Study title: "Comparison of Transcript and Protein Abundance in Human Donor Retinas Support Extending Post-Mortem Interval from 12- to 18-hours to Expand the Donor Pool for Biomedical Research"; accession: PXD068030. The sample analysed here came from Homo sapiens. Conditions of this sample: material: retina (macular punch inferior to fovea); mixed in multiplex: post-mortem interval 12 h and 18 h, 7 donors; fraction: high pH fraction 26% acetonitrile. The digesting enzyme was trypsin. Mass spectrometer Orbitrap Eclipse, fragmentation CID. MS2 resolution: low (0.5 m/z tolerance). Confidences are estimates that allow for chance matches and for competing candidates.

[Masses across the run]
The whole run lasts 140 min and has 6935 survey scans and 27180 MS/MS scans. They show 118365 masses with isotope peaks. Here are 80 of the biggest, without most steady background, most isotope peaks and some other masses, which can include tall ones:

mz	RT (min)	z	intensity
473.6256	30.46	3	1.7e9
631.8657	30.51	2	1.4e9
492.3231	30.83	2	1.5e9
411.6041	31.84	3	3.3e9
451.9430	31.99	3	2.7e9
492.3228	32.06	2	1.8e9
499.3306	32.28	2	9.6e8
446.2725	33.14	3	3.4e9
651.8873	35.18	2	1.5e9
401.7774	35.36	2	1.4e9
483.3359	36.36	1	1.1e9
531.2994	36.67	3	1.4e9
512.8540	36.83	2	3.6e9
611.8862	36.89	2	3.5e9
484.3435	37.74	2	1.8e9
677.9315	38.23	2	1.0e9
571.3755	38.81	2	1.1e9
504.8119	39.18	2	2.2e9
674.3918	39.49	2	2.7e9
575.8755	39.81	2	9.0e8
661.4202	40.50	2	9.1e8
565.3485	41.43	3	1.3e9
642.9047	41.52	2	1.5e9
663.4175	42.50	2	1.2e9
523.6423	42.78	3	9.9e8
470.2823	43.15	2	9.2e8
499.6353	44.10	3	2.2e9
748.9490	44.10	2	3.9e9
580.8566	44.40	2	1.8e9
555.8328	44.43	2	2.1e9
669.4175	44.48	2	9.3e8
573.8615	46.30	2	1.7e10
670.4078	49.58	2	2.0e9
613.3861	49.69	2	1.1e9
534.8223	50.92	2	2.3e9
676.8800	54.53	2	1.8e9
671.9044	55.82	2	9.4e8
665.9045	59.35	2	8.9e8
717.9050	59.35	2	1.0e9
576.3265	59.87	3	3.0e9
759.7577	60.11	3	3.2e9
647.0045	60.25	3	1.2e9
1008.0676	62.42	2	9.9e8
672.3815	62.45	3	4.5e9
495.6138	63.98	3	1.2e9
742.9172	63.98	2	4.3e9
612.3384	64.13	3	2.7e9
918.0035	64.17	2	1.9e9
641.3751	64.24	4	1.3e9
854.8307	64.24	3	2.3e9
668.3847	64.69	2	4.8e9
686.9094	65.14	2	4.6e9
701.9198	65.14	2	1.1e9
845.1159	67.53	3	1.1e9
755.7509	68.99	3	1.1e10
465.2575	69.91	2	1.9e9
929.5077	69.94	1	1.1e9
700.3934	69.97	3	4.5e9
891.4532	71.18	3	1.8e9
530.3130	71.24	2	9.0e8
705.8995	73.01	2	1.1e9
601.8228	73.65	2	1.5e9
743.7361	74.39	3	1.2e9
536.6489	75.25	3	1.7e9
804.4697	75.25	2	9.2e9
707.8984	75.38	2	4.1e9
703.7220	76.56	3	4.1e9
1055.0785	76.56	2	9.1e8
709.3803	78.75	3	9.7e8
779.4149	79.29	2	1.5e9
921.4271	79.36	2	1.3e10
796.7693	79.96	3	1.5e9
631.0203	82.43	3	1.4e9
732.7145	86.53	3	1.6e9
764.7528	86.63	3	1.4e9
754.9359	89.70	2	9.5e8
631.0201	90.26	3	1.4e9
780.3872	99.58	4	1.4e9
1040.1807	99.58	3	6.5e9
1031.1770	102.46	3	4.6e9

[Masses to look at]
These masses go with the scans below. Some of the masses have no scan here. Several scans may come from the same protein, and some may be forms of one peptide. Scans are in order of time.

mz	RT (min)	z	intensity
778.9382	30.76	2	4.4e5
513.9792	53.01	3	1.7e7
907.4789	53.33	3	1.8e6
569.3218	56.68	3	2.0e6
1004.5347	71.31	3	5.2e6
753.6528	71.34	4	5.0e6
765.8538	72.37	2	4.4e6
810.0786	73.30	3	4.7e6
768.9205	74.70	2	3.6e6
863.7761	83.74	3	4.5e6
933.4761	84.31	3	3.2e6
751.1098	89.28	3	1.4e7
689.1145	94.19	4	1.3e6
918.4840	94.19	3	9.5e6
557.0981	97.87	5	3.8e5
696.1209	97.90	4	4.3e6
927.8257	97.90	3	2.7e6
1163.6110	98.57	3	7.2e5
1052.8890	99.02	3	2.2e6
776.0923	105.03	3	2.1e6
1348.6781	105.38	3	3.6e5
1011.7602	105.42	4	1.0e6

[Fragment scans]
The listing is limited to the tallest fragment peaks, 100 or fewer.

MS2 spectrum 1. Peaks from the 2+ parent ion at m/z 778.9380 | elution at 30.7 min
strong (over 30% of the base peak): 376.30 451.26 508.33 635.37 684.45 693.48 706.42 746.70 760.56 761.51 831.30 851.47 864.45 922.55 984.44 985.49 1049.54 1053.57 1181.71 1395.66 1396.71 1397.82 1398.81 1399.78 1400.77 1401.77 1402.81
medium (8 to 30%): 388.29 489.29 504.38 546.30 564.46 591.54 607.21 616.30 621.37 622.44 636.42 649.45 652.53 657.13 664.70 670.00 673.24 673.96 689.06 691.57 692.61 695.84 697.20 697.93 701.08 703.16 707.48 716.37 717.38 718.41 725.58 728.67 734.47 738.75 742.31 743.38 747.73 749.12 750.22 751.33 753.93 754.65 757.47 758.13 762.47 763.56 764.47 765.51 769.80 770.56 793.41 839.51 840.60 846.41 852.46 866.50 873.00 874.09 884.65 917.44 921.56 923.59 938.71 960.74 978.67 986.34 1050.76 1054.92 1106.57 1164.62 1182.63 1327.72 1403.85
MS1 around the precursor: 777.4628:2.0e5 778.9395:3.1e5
Peaks accounted for: {"851.47": "y6+", "693.48": "y4+", "451.26": "y1+", "706.42": "b4+", "508.33": "y2+", "922.55": "y7+", "635.37": "b3+", "1181.71": "y9+", "376.30": "b1+", "864.45": "b6+", "1049.54": "b8+", "1053.57": "y8+", "764.47": "y5+", "504.38": "b2+", "1106.57": "b9+", "636.42": "y3+", "852.46": "y6+ isotope", "921.56": "b7+", "1164.62": "y9-NH3+", "793.41": "b5+", "765.51": "y5+ isotope", "1182.63": "y9+ isotope", "846.41": "b6-H2O+", "923.59": "y7+ isotope", "707.48": "b4+ isotope", "591.54": "y9++"}
Proposed peptides:
#1 [+304.2071]-AQMASAGQGK[+304.2071], 99%
Source protein: Myosin-14 (MYH14, Q7Z406)

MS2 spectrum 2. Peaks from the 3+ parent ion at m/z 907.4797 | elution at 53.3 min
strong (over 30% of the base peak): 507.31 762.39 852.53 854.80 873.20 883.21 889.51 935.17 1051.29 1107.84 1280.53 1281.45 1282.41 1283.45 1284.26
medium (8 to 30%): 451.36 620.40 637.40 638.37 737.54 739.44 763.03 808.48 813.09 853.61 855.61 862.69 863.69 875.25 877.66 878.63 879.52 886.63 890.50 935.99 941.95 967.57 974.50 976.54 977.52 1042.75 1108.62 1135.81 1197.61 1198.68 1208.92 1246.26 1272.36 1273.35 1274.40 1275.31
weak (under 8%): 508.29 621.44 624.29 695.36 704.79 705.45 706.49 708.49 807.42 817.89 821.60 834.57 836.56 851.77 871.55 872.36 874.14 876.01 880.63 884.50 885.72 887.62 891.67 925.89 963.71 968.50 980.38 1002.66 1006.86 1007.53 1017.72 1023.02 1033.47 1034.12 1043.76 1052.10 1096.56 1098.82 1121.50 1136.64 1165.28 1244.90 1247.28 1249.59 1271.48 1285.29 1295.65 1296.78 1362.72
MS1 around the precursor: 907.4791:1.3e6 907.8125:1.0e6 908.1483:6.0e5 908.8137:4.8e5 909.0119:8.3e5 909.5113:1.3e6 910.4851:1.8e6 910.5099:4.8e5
Peaks accounted for: {"935.17": "b12++", "852.53": "y5+", "1107.84": "y15++", "1051.29": "y14++", "873.20": "y10++", "507.31": "b2+", "762.39": "b9++", "1042.75": "b15++", "853.61": "y5+ isotope", "976.54": "b7+", "620.40": "b3+", "1197.61": "y8+", "1135.81": "b16++", "877.66": "b11++", "451.36": "y1+", "637.40": "y2+", "1198.68": "y8+ isotope", "974.50": "y12++", "977.52": "b7+ isotope", "967.57": "y6+", "813.09": "b10++", "1295.65": "y9-NH3+", "508.29": "b2+ isotope", "1002.66": "y13++", "708.49": "y3+", "1165.28": "y16++", "1296.78": "y9-NH3+ isotope", "963.71": "b13++", "834.57": "y5-H2O+", "621.44": "b3+ isotope", "1096.56": "y7+"}
Proposed peptides:
#1 [+304.2071]-SDLPGSDK[+304.2071]DTEDGSAWK[+304.2071], 99%
Source protein: Na(+)/H(+) exchange regulatory cofactor NHE-RF2 (NHERF2, Q15599)

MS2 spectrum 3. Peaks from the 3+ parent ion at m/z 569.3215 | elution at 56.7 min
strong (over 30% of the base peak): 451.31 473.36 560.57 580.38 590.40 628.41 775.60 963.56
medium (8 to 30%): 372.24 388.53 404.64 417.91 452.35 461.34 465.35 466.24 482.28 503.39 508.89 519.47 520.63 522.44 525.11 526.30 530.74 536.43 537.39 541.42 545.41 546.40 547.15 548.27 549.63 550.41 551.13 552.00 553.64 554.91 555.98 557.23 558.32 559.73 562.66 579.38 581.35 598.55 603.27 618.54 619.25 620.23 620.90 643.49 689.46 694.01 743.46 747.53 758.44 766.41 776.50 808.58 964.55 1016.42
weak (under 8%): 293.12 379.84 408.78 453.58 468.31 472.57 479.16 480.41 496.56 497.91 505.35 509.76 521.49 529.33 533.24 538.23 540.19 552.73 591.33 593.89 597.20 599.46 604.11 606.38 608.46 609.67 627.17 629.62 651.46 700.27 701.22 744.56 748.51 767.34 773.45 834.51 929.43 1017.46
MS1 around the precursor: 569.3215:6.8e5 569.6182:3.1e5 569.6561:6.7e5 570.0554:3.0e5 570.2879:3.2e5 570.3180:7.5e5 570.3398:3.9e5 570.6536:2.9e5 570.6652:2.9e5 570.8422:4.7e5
Peaks accounted for: {"451.31": "y1+", "628.41": "b8++", "580.38": "y2+", "963.56": "b6+", "473.36": "b6-H2O++", "590.40": "a3+", "482.28": "b6++", "743.46": "y3+", "964.55": "b6+ isotope", "452.35": "y1+ isotope", "747.53": "b4+", "417.91": "b5++", "581.35": "y2+ isotope", "505.35": "b2+", "744.56": "y3+ isotope", "834.51": "b5+", "480.41": "y5++", "748.51": "b4+ isotope"}
Proposed peptides:
#1 [+304.2071]-ISLESEYEK[+304.2071], 99%
Source protein: Cytochrome c oxidase assembly protein COX16 homolog, mitochondrial (COX16, Q9P0S2)

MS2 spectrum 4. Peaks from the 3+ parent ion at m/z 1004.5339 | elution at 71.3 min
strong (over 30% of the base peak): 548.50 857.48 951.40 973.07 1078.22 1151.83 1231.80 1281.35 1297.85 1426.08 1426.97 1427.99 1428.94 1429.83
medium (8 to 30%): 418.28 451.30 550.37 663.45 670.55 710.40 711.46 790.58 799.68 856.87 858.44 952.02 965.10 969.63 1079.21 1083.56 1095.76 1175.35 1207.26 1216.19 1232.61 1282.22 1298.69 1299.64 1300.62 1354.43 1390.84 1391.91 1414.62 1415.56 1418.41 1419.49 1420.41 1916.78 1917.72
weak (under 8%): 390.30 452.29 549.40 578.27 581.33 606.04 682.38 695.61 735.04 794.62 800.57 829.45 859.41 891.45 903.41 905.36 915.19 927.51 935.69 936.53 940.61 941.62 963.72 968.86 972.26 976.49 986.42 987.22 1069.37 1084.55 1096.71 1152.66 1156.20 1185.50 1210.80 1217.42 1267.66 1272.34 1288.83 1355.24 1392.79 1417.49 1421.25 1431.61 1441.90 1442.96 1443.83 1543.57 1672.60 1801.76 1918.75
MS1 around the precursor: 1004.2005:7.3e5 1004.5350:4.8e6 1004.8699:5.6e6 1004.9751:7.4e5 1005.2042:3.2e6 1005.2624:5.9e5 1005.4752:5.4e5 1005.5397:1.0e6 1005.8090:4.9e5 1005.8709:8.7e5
Peaks accounted for: {"1281.35": "b16++", "1078.22": "y13++", "1297.85": "y16++", "857.48": "b4+", "548.50": "y4++", "1151.83": "y14++", "1231.80": "b15++", "799.68": "y8++", "710.40": "b3+", "451.30": "y1+", "856.87": "y9++", "1175.35": "b14++", "418.28": "b1+", "858.44": "b4+ isotope", "1299.64": "b8+", "965.10": "y11++", "1916.78": "b13+", "1414.62": "b9+", "550.37": "y2+", "1917.72": "b13+ isotope", "1300.62": "b8+ isotope", "1216.19": "y15++", "663.45": "y3+", "1415.56": "b9+ isotope", "1083.56": "b6+", "1095.76": "y4+", "670.55": "y6++", "711.46": "b3+ isotope", "790.58": "y8-H2O++", "1207.26": "y15-H2O++", "735.04": "y7++", "606.04": "y5++", "581.33": "b2+", "829.45": "a4+", "452.29": "y1+ isotope", "390.30": "a1+", "1084.55": "b6+ isotope", "1096.71": "y4+ isotope", "1210.80": "y5+", "682.38": "a3+", "1543.57": "b10+", "1801.76": "b12+"}
Proposed peptides:
#1 [+304.2071]-IYEFPETDDEEEN[+0.9840]K[+304.2071]LVK[+304.2071], 99%
Source protein: Septin-7 (SEPTIN7, Q16181)

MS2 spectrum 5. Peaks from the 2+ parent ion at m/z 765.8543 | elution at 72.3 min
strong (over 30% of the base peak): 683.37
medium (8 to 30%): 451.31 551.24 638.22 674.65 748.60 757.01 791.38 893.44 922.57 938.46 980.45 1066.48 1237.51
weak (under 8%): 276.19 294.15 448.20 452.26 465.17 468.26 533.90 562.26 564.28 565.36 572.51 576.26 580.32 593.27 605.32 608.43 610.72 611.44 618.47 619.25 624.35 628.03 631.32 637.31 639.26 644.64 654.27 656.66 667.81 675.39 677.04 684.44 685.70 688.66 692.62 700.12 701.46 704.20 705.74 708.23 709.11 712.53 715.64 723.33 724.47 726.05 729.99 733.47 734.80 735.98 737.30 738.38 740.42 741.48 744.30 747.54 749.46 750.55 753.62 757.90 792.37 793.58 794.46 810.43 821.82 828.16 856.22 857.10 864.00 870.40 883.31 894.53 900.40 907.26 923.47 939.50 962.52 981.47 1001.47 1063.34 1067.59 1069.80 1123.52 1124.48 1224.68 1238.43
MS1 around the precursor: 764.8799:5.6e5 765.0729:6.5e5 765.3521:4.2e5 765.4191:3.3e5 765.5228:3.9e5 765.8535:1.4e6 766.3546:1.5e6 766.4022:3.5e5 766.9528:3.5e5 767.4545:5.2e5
Peaks accounted for: {"1066.48": "b5+", "757.01": "p-H2O++", "938.46": "b4+", "791.38": "b3+", "1237.51": "b7+", "631.32": "b2+", "1067.59": "b5+ isotope", "593.27": "y5+", "468.26": "b1+", "1123.52": "b6+", "1063.34": "y8+", "740.42": "y6+", "465.17": "y4+", "900.40": "y7+", "576.26": "y5-NH3+", "939.50": "b4+ isotope", "448.20": "y4-NH3+", "792.37": "b3+ isotope", "1238.43": "b7+ isotope", "723.33": "y6-NH3+", "1124.48": "b6+ isotope", "883.31": "y7-NH3+", "741.48": "y6+ isotope", "294.15": "y2+"}
Proposed peptides:
#1 [+304.2071]-YYC[+57.0215]FQGNQF, 99%
Source protein: Hemopexin (HPX, P02790)

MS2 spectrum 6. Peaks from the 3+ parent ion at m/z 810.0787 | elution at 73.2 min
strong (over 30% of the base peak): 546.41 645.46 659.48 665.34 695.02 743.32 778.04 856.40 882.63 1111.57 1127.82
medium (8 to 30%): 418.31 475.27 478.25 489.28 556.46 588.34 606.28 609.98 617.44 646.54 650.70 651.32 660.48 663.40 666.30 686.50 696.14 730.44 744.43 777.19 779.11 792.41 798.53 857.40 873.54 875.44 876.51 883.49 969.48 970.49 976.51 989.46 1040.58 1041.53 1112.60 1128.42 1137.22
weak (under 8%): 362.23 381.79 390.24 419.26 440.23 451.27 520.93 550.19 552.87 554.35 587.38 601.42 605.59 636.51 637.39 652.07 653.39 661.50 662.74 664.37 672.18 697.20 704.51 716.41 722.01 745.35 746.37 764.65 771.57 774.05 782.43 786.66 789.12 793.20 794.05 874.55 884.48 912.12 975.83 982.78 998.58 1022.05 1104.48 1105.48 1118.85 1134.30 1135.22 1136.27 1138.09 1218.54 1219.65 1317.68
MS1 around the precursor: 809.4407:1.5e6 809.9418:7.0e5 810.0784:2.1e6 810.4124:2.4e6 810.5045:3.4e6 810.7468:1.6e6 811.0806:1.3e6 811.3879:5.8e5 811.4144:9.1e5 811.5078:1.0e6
Peaks accounted for: {"659.48": "b9++", "665.34": "b3+", "882.63": "y16++", "743.32": "y6+", "1111.57": "y10+", "856.40": "y7+", "695.02": "b10++", "1127.82": "b18++", "744.43": "y6+ isotope", "1112.60": "y10+ isotope", "1040.58": "y9+", "606.28": "y5+", "969.48": "y8+", "666.30": "b3+ isotope", "730.44": "b11++", "875.44": "b5+", "1041.53": "y9+ isotope", "478.25": "y4+", "989.46": "b6+", "556.46": "y10++ or y15+++", "873.54": "y16-H2O++", "876.51": "b5+ isotope", "970.49": "y8+ isotope", "1218.54": "b8+", "912.12": "b14++", "1104.48": "b7+", "1219.65": "b8+ isotope", "550.19": "b2+", "520.93": "y9++", "1317.68": "b9+", "1105.48": "b7+ isotope"}
Proposed peptides:
#1 [+304.2071]-NMDPLNDNVAALLHQSTDR, 99%
Source protein: Myosin-14 (MYH14, Q7Z406)

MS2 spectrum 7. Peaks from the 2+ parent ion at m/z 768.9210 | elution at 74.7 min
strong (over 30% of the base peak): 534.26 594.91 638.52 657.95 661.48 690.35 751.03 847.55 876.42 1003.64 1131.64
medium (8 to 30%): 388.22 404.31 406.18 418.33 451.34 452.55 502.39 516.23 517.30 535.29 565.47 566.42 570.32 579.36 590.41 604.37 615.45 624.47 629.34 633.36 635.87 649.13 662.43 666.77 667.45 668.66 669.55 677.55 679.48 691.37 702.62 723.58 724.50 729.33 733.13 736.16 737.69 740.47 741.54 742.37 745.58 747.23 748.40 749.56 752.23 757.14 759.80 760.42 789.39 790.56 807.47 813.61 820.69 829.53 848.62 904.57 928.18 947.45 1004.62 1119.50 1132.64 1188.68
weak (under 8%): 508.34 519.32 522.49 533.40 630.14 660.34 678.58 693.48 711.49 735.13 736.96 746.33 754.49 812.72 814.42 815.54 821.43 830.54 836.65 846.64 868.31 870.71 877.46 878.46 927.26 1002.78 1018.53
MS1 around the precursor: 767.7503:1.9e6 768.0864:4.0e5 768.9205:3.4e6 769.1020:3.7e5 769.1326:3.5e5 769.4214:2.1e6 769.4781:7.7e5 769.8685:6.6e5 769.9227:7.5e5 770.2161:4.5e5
Peaks accounted for: {"847.55": "b6+", "1003.64": "b8+", "690.35": "y7+", "1131.64": "b9+", "534.26": "y5+", "661.48": "b4+", "876.42": "y9+", "748.40": "b5+", "1004.62": "b8+ isotope", "789.39": "y8+", "406.18": "y4+", "829.53": "b6-H2O+", "848.62": "b6+ isotope", "1132.64": "b9+ isotope", "904.57": "b7+", "388.22": "y4-H2O+", "691.37": "y7+ isotope", "516.23": "y5-H2O+", "1119.50": "y12+", "590.41": "b3+", "749.56": "b5+ isotope", "1188.68": "b10+", "662.43": "b4+ isotope", "418.33": "b1+", "790.56": "y8+ isotope", "947.45": "y10+", "633.36": "y6+", "535.29": "y5+ isotope", "877.46": "y9+ isotope", "1018.53": "y11+", "519.32": "b2+"}
Proposed peptides:
#1 [+304.2071]-LTAASVGVQGSGW, 99%
Source protein: Superoxide dismutase [Mn], mitochondrial (SOD2, P04179)

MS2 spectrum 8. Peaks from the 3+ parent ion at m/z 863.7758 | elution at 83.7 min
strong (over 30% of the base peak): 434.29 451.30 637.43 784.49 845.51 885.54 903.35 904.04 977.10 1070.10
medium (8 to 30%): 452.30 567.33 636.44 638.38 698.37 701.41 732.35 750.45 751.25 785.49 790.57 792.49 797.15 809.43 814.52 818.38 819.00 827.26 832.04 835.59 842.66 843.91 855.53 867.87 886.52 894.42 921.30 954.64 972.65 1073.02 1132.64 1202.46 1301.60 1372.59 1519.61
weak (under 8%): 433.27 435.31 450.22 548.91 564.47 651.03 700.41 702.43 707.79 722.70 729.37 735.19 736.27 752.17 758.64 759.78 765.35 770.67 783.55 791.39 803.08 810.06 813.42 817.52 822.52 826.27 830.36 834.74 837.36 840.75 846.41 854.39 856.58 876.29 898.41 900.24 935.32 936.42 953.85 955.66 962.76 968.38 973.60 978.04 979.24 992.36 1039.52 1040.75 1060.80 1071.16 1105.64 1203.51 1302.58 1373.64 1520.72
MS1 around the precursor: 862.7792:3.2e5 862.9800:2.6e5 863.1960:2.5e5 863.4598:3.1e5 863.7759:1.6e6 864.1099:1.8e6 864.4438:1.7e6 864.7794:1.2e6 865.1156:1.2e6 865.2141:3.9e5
Peaks accounted for: {"637.43": "y2+", "977.10": "b16++", "1070.10": "b17++", "903.35": "b15++", "451.30": "y1+", "784.49": "y3+", "434.29": "b1+", "885.54": "b6+", "855.53": "y4+", "814.52": "b5+", "954.64": "y5+", "818.38": "b13++", "638.38": "y2+ isotope", "701.41": "b4+", "809.43": "y11++ or b13-H2O++", "785.49": "y3+ isotope", "843.91": "y12-H2O++", "972.65": "b7+", "867.87": "b14++", "452.30": "y1+ isotope", "1132.64": "b8+", "886.52": "b6+ isotope", "894.42": "b15-H2O++", "435.31": "b1+ isotope", "729.37": "y10++", "973.60": "b7+ isotope", "955.66": "y5+ isotope", "856.58": "y4+ isotope", "702.43": "b4+ isotope"}
Proposed peptides:
#1 [+304.2071]-EPGLLASC[+57.0215]SDDGEVAFWK[+304.2071], 99%
Source protein: Probable cytosolic iron-sulfur protein assembly protein CIAO1 (CIAO1, O76071)

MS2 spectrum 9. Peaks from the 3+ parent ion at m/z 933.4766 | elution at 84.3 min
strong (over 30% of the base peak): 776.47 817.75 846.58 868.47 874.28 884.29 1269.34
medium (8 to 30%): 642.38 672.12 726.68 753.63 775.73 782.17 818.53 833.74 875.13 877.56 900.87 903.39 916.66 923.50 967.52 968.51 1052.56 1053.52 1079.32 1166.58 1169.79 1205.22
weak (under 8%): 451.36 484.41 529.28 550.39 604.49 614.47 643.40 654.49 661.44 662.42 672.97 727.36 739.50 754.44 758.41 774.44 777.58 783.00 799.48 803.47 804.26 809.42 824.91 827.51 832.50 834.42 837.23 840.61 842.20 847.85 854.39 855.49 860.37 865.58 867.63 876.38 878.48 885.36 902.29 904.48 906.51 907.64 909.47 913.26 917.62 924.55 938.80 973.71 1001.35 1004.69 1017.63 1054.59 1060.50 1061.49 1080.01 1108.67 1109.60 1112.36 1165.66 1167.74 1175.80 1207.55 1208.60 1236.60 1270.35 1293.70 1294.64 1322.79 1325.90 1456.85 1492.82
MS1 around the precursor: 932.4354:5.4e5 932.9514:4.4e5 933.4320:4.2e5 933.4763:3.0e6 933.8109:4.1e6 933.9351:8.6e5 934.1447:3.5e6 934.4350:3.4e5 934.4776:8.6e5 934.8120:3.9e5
Peaks accounted for: {"884.29": "b21+++", "846.58": "b20+++", "874.28": "b13++", "817.75": "b12++", "672.12": "b9++", "753.63": "b10++", "782.17": "b11++", "967.52": "b6+", "1052.56": "y9+", "642.38": "b3+", "923.50": "y8+", "968.51": "b6+ isotope", "1079.32": "y19++", "916.66": "y16++", "1165.66": "y10+", "924.55": "y8+ isotope", "854.39": "b5+", "1293.70": "y12+", "739.50": "b4+", "1456.85": "y13+", "855.49": "b5+ isotope", "1236.60": "y11+", "529.28": "b2+"}
Proposed peptides:
#1 [+304.2071]-HSLPDLPYDYGALEPHINAQIM, 99%
Source protein: Superoxide dismutase [Mn], mitochondrial (SOD2, P04179)

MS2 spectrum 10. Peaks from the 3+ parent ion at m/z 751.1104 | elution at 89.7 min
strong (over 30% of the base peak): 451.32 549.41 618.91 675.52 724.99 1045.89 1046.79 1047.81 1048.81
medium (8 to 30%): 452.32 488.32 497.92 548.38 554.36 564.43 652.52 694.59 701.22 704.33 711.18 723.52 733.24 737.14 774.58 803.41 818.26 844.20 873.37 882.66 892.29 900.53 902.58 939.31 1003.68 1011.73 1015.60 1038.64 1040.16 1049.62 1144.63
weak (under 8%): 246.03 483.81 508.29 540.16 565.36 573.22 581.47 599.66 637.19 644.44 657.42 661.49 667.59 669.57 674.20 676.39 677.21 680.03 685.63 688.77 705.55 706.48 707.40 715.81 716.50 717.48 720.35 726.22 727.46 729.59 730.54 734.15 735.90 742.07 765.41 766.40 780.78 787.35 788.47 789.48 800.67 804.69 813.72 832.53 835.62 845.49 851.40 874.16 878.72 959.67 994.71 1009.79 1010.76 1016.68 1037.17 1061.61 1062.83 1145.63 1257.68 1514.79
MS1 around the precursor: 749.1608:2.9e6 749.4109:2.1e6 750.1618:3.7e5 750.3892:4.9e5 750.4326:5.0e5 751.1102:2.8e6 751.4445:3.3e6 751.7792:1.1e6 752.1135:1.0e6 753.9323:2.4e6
Peaks accounted for: {"675.52": "b6++", "724.99": "b7++", "618.91": "b5++", "451.32": "y8++", "1003.68": "b12++", "497.92": "b3++", "803.41": "y7+", "902.58": "y8+", "774.58": "b8++", "704.33": "y6+", "1015.60": "y9+", "882.66": "b10++", "554.36": "b4++", "818.26": "b9++", "488.32": "y4+", "939.31": "b11++", "1144.63": "y10+", "1257.68": "y11+", "508.29": "y9++", "1514.79": "y13+", "1145.63": "y10+ isotope", "1016.68": "y9+ isotope", "246.03": "y2+"}
Proposed peptides:
#1 [+304.2071]-K[+304.2071]QELELVVSELEAR, 99%
Source protein: Myosin-14 (MYH14, Q7Z406)

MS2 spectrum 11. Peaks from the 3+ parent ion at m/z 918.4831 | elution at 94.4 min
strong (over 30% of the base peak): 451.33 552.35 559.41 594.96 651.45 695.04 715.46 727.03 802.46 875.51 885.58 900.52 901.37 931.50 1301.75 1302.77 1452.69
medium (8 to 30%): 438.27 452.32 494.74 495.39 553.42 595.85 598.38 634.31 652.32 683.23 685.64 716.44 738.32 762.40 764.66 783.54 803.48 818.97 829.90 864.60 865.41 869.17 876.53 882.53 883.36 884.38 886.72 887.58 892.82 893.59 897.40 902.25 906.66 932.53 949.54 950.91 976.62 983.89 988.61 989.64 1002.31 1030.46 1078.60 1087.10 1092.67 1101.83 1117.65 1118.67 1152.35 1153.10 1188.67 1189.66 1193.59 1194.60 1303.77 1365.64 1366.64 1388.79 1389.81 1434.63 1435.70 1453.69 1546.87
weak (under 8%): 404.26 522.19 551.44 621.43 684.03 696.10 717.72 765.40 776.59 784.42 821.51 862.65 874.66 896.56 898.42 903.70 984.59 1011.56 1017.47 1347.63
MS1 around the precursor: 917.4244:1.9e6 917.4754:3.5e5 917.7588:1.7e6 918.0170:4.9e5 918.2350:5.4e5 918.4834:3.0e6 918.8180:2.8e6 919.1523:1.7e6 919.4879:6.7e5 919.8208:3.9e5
Peaks accounted for: {"594.96": "b8++", "651.45": "b9++", "1301.75": "b9+", "802.46": "y4+", "552.35": "y2+", "695.04": "b10++", "1302.77": "b9+ isotope", "727.03": "y10++", "451.33": "y1+", "1452.69": "y10+", "715.46": "y3+", "875.51": "b5+", "931.50": "y5+", "883.36": "y13++", "1117.65": "b7+", "1365.64": "y9+", "988.61": "b6+", "1188.67": "b8+", "1078.60": "y6+", "1152.35": "b18++", "803.48": "y4+ isotope", "1453.69": "y10+ isotope", "1193.59": "y7+", "976.62": "b15++", "818.97": "y12++", "989.64": "b6+ isotope", "1092.67": "b17-H2O++", "1189.66": "b8+ isotope", "1388.79": "b10+", "1118.67": "b7+ isotope", "932.53": "y5+ isotope", "762.40": "b4+", "783.54": "y11++", "1366.64": "y9+ isotope", "553.42": "y2+ isotope", "716.44": "y3+ isotope", "876.53": "b5+ isotope", "1194.60": "y7+ isotope", "634.31": "b3+", "1389.81": "b10+ isotope", "1101.83": "b17++", "452.32": "y1+ isotope", "683.23": "y9++", "404.26": "b1+", "874.66": "y13-H2O++", "1347.63": "y9-H2O+"}
Proposed peptides:
#1 [+304.2071]-VTEQLIEAISN[+0.9840]GDFESYTK[+304.2071], 95%
Source protein: Calcium/calmodulin-dependent protein kinase type II subunit alpha (CAMK2A, Q9UQM7)

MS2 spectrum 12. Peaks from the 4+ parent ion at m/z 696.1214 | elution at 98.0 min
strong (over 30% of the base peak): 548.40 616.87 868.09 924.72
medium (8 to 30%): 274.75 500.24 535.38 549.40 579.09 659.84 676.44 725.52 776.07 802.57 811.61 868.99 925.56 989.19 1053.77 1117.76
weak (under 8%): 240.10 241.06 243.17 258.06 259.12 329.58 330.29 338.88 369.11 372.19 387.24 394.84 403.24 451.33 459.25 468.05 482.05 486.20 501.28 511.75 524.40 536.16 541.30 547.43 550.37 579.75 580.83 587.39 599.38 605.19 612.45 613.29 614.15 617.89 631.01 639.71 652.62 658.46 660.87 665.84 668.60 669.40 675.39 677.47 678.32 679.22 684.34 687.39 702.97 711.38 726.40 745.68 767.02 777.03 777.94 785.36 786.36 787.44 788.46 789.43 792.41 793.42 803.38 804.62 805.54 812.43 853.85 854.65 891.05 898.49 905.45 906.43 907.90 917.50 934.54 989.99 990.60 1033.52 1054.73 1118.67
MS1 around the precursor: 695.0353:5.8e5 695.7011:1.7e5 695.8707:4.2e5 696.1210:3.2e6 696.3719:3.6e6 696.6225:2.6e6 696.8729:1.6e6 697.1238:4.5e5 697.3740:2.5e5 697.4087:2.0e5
Peaks accounted for: {"548.40": "y2+", "868.09": "b12++", "924.72": "b13++", "811.61": "b11++", "549.40": "y2+ isotope", "989.19": "b14++", "1117.76": "b16++", "725.52": "b9++", "802.57": "b11-H2O++", "776.07": "b10++", "1053.77": "b15++", "274.75": "y2++", "676.44": "y3+", "451.33": "y1+", "805.54": "y4+", "677.47": "y3+ isotope", "934.54": "y5+", "917.50": "y5-NH3+"}
Proposed peptides:
#1 [+304.2071]-DLHEEMNYITAIIEEQPK[+304.2071], 99%
Source protein: Protein farnesyltransferase/geranylgeranyltransferase type-1 subunit alpha (FNTA, P49354)

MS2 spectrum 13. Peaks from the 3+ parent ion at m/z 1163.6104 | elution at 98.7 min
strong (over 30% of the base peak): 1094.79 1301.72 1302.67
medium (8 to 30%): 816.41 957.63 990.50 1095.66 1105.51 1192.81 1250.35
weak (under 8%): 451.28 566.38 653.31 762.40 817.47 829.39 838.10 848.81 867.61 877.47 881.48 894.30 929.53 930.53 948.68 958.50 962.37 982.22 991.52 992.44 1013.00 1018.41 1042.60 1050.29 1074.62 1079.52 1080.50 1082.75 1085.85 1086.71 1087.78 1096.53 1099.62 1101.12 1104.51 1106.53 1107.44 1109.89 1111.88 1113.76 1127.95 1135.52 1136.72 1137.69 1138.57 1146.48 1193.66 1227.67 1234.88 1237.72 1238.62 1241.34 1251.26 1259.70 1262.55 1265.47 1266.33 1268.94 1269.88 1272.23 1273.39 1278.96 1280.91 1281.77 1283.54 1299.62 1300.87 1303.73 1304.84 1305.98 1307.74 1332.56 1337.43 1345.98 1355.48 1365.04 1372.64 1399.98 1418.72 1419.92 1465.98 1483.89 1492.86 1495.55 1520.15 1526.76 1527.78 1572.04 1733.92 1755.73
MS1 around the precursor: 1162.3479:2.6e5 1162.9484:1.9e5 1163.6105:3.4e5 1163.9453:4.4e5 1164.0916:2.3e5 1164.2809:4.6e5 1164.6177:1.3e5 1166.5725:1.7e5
Peaks accounted for: {"1094.79": "y17++", "1301.72": "b9+", "1302.67": "b9+ isotope", "1250.35": "y20++", "1105.51": "b7+", "1192.81": "y19++", "990.50": "b6+", "816.41": "y4+", "929.53": "y5+", "451.28": "y1+", "653.31": "y3+", "1106.53": "b7+ isotope", "982.22": "y15++", "867.61": "y13++", "991.52": "b6+ isotope", "930.53": "y5+ isotope", "877.47": "b5+", "817.47": "y4+ isotope", "1526.76": "b11+", "1418.72": "b23++", "1755.73": "b13+", "1492.86": "y24++", "1042.60": "y6+", "762.40": "b4+", "1733.92": "y13+", "1527.78": "b11+ isotope"}
Proposed peptides:
#1 [+304.2071]-AEWADIDPVPQNDGPNPVVQIIYSDK[+304.2071], 99%
Source protein: Protein farnesyltransferase/geranylgeranyltransferase type-1 subunit alpha (FNTA, P49354)

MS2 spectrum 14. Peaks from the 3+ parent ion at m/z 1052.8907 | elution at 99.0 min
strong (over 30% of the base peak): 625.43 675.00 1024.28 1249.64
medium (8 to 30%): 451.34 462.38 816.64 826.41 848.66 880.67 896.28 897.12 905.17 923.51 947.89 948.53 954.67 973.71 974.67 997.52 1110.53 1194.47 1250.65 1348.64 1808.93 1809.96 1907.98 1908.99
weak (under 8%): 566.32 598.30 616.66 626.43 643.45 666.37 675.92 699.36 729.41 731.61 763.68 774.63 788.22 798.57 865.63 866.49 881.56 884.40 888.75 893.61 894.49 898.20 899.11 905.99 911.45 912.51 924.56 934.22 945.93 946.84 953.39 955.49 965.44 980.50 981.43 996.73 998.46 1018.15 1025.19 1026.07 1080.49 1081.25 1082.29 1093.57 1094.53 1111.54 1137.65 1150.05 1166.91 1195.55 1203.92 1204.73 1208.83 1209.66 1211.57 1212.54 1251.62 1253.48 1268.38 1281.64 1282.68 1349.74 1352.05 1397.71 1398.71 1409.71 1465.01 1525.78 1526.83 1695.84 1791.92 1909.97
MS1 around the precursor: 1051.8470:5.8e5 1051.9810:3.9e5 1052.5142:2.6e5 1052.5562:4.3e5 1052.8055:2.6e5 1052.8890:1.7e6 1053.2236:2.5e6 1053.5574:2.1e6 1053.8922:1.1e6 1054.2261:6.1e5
Peaks accounted for: {"625.43": "y8++", "675.00": "y9++", "1024.28": "y15++", "1249.64": "y8+", "1907.98": "b17+", "462.38": "y5++", "1908.99": "b17+ isotope", "923.51": "y5+", "880.67": "y13++", "973.71": "y14++", "1250.65": "y8+ isotope", "905.17": "b16++", "1110.53": "b10+", "954.67": "b17++", "816.64": "y12++", "1808.93": "b16+", "1348.64": "y9+", "826.41": "y4+", "1809.96": "b16+ isotope", "997.52": "b9+", "1194.47": "y18++", "848.66": "b15++", "451.34": "y1+", "1111.54": "b10+ isotope", "1211.57": "b11+", "998.46": "b9+ isotope", "1093.57": "b10-NH3+", "1397.71": "b12+", "924.56": "y5+ isotope", "1349.74": "y9+ isotope", "1525.78": "b13+", "566.32": "y2+", "980.50": "b9-NH3+", "1212.54": "b11+ isotope", "1526.83": "b13+ isotope", "1398.71": "b12+ isotope", "884.40": "b8+", "729.41": "y3+", "1695.84": "b15+", "1080.49": "y16++", "1791.92": "b16-NH3+", "1094.53": "b10-NH3+ isotope"}
Proposed peptides:
#1 NIQVDEANLLTWQGLIVPDNPPYDK[+304.2071], 99%
Source protein: Ubiquitin-conjugating enzyme E2 L3 (UBE2L3, P68036)

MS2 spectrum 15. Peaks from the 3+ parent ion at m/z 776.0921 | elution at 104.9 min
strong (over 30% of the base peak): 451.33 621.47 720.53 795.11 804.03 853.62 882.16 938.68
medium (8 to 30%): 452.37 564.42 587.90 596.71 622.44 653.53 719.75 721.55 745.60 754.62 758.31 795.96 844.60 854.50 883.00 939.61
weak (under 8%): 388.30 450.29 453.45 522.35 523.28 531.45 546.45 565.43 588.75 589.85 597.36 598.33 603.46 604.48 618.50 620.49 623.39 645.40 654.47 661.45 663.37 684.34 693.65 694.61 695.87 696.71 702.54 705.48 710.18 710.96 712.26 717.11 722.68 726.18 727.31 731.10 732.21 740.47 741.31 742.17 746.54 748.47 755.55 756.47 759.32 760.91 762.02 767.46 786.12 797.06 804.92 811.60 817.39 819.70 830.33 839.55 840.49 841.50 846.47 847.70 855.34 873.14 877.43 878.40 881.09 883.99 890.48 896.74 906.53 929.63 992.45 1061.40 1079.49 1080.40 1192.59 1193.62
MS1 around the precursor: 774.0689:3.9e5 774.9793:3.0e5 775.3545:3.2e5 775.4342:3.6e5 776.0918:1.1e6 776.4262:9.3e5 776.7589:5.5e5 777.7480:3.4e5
Peaks accounted for: {"853.62": "b13++", "795.11": "b12-H2O++", "938.68": "b15++", "882.16": "b14++", "451.33": "y1+", "621.47": "y3+", "720.53": "y4+", "804.03": "b12++", "564.42": "y2+", "653.53": "b9++", "587.90": "b8-H2O++", "745.60": "b11-H2O++", "622.44": "y3+ isotope", "721.55": "y4+ isotope", "754.62": "b11++", "452.37": "y1+ isotope", "596.71": "b8++", "844.60": "b13-H2O++", "565.43": "y2+ isotope", "1192.59": "b8+", "877.43": "b5+", "992.45": "b6+", "906.53": "y6+", "819.70": "y5+", "1079.49": "b7+", "1193.62": "b8+ isotope"}
Proposed peptides:
#1 [+304.2071]-DDDNLDSLLDSVVGLK[+304.2071], 99%
Source protein: Protein virilizer homolog (VIRMA, Q69YN4)

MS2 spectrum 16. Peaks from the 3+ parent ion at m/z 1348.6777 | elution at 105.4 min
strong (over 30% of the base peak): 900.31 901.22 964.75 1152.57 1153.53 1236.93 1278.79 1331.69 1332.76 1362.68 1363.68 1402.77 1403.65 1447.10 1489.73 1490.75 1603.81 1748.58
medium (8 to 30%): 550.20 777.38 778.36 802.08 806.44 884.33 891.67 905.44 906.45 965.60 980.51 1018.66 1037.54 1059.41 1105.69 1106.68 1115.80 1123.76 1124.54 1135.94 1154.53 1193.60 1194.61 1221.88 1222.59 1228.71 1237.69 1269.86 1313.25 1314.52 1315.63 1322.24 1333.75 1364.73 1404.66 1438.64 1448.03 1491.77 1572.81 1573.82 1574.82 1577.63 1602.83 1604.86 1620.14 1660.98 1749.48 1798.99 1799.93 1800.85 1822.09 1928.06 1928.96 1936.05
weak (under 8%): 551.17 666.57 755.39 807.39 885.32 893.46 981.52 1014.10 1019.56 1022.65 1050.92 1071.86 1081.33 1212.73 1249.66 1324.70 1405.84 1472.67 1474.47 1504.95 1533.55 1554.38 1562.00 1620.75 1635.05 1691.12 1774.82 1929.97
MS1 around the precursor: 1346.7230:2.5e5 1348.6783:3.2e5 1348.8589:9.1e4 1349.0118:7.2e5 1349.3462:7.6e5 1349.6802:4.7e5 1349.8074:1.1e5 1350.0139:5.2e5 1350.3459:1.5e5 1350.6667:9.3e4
Peaks accounted for: {"900.31": "y16++", "1362.68": "b10+", "1152.57": "b8+", "1363.68": "b10+ isotope", "1331.69": "y11+", "1489.73": "y13+", "964.75": "y17++", "1490.75": "y13+ isotope", "1236.93": "y22++", "1403.65": "y12+ isotope", "1447.10": "y26++", "1153.53": "b8+ isotope", "1402.77": "y12+", "1572.81": "b12+", "1573.82": "b12+ isotope", "1602.83": "y14+", "1221.88": "b20++", "1105.69": "y9+", "1799.93": "y16+ isotope", "1123.76": "b18++", "1106.68": "y9+ isotope", "777.38": "y6+", "1798.99": "y16+", "806.44": "b4+", "905.44": "y7+", "980.51": "b6+", "550.20": "y4+", "1928.96": "y17+ isotope", "778.36": "y6+ isotope", "802.08": "y14++", "1620.14": "y30++", "1928.06": "y17+", "906.45": "y7+ isotope", "1135.94": "y20++", "1018.66": "y8+", "1037.54": "b7+", "893.46": "b5+", "807.39": "b4+ isotope", "1212.73": "b20-H2O++", "981.52": "b6+ isotope", "1014.10": "y18++", "666.57": "y11++", "1774.82": "b14+", "1249.66": "b9+", "1071.86": "y19++", "1472.67": "y13-NH3+"}
Proposed peptides:
#1 [+304.2071]-QMLESSGDPLPLSDQDVEPVLSAPESLQNLFNNR, 99%
Source protein: Protein virilizer homolog (VIRMA, Q69YN4)

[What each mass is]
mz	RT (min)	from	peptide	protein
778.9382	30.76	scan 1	[+304.2071]-AQMASAGQGK[+304.2071]	MYH14
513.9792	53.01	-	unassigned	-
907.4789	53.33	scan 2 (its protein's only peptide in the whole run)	[+304.2071]-SDLPGSDK[+304.2071]DTEDGSAWK[+304.2071]	NHERF2 (rests on one peptide)
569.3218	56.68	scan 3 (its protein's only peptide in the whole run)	[+304.2071]-ISLESEYEK[+304.2071]	COX16 (rests on one peptide)
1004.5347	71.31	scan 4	[+304.2071]-IYEFPETDDEEEN[+0.9840]K[+304.2071]LVK[+304.2071]	SEPTIN7
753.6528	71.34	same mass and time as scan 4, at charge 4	[+304.2071]-IYEFPETDDEEEN[+0.9840]K[+304.2071]LVK[+304.2071]	SEPTIN7
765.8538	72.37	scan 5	[+304.2071]-YYC[+57.0215]FQGNQF	HPX
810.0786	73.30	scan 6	[+304.2071]-NMDPLNDNVAALLHQSTDR	MYH14
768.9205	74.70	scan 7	[+304.2071]-LTAASVGVQGSGW	SOD2
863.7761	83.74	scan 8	[+304.2071]-EPGLLASC[+57.0215]SDDGEVAFWK[+304.2071]	CIAO1
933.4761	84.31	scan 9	[+304.2071]-HSLPDLPYDYGALEPHINAQIM	SOD2
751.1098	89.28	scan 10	[+304.2071]-K[+304.2071]QELELVVSELEAR	MYH14
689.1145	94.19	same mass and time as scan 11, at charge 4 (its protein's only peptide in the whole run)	[+304.2071]-VTEQLIEAISN[+0.9840]GDFESYTK[+304.2071]	CAMK2A (rests on one peptide)
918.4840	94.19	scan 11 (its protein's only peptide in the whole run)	[+304.2071]-VTEQLIEAISN[+0.9840]GDFESYTK[+304.2071]	CAMK2A (rests on one peptide)
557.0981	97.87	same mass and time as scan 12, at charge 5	[+304.2071]-DLHEEMNYITAIIEEQPK[+304.2071]	FNTA
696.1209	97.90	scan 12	[+304.2071]-DLHEEMNYITAIIEEQPK[+304.2071]	FNTA
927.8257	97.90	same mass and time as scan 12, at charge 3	[+304.2071]-DLHEEMNYITAIIEEQPK[+304.2071]	FNTA
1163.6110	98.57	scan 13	[+304.2071]-AEWADIDPVPQNDGPNPVVQIIYSDK[+304.2071]	FNTA
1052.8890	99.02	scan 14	NIQVDEANLLTWQGLIVPDNPPYDK[+304.2071]	UBE2L3
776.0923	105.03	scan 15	[+304.2071]-DDDNLDSLLDSVVGLK[+304.2071]	VIRMA
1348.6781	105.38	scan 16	[+304.2071]-QMLESSGDPLPLSDQDVEPVLSAPESLQNLFNNR	VIRMA
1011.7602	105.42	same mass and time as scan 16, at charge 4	[+304.2071]-QMLESSGDPLPLSDQDVEPVLSAPESLQNLFNNR	VIRMA

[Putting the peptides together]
- Scans 1, 6 and 10: 3 peptides of Myosin-14 (MYH14, Q7Z406). These scans cover residues 614-632, 934-947 and 1648-1657 of its 1995 residues.
- Scans 7 and 9: 2 peptides of Superoxide dismutase [Mn], mitochondrial (SOD2, P04179). These scans cover residues 26-47 and 135-147 of its 222 residues.
- Scans 12 and 13: 2 peptides of Protein farnesyltransferase/geranylgeranyltransferase type-1 subunit alpha (FNTA, P49354). These scans cover residues 70-95 and 147-164 of its 379 residues.
- Scans 15 and 16: 2 peptides of Protein virilizer homolog (VIRMA, Q69YN4). These scans cover residues 1466-1515 of its 1812 residues.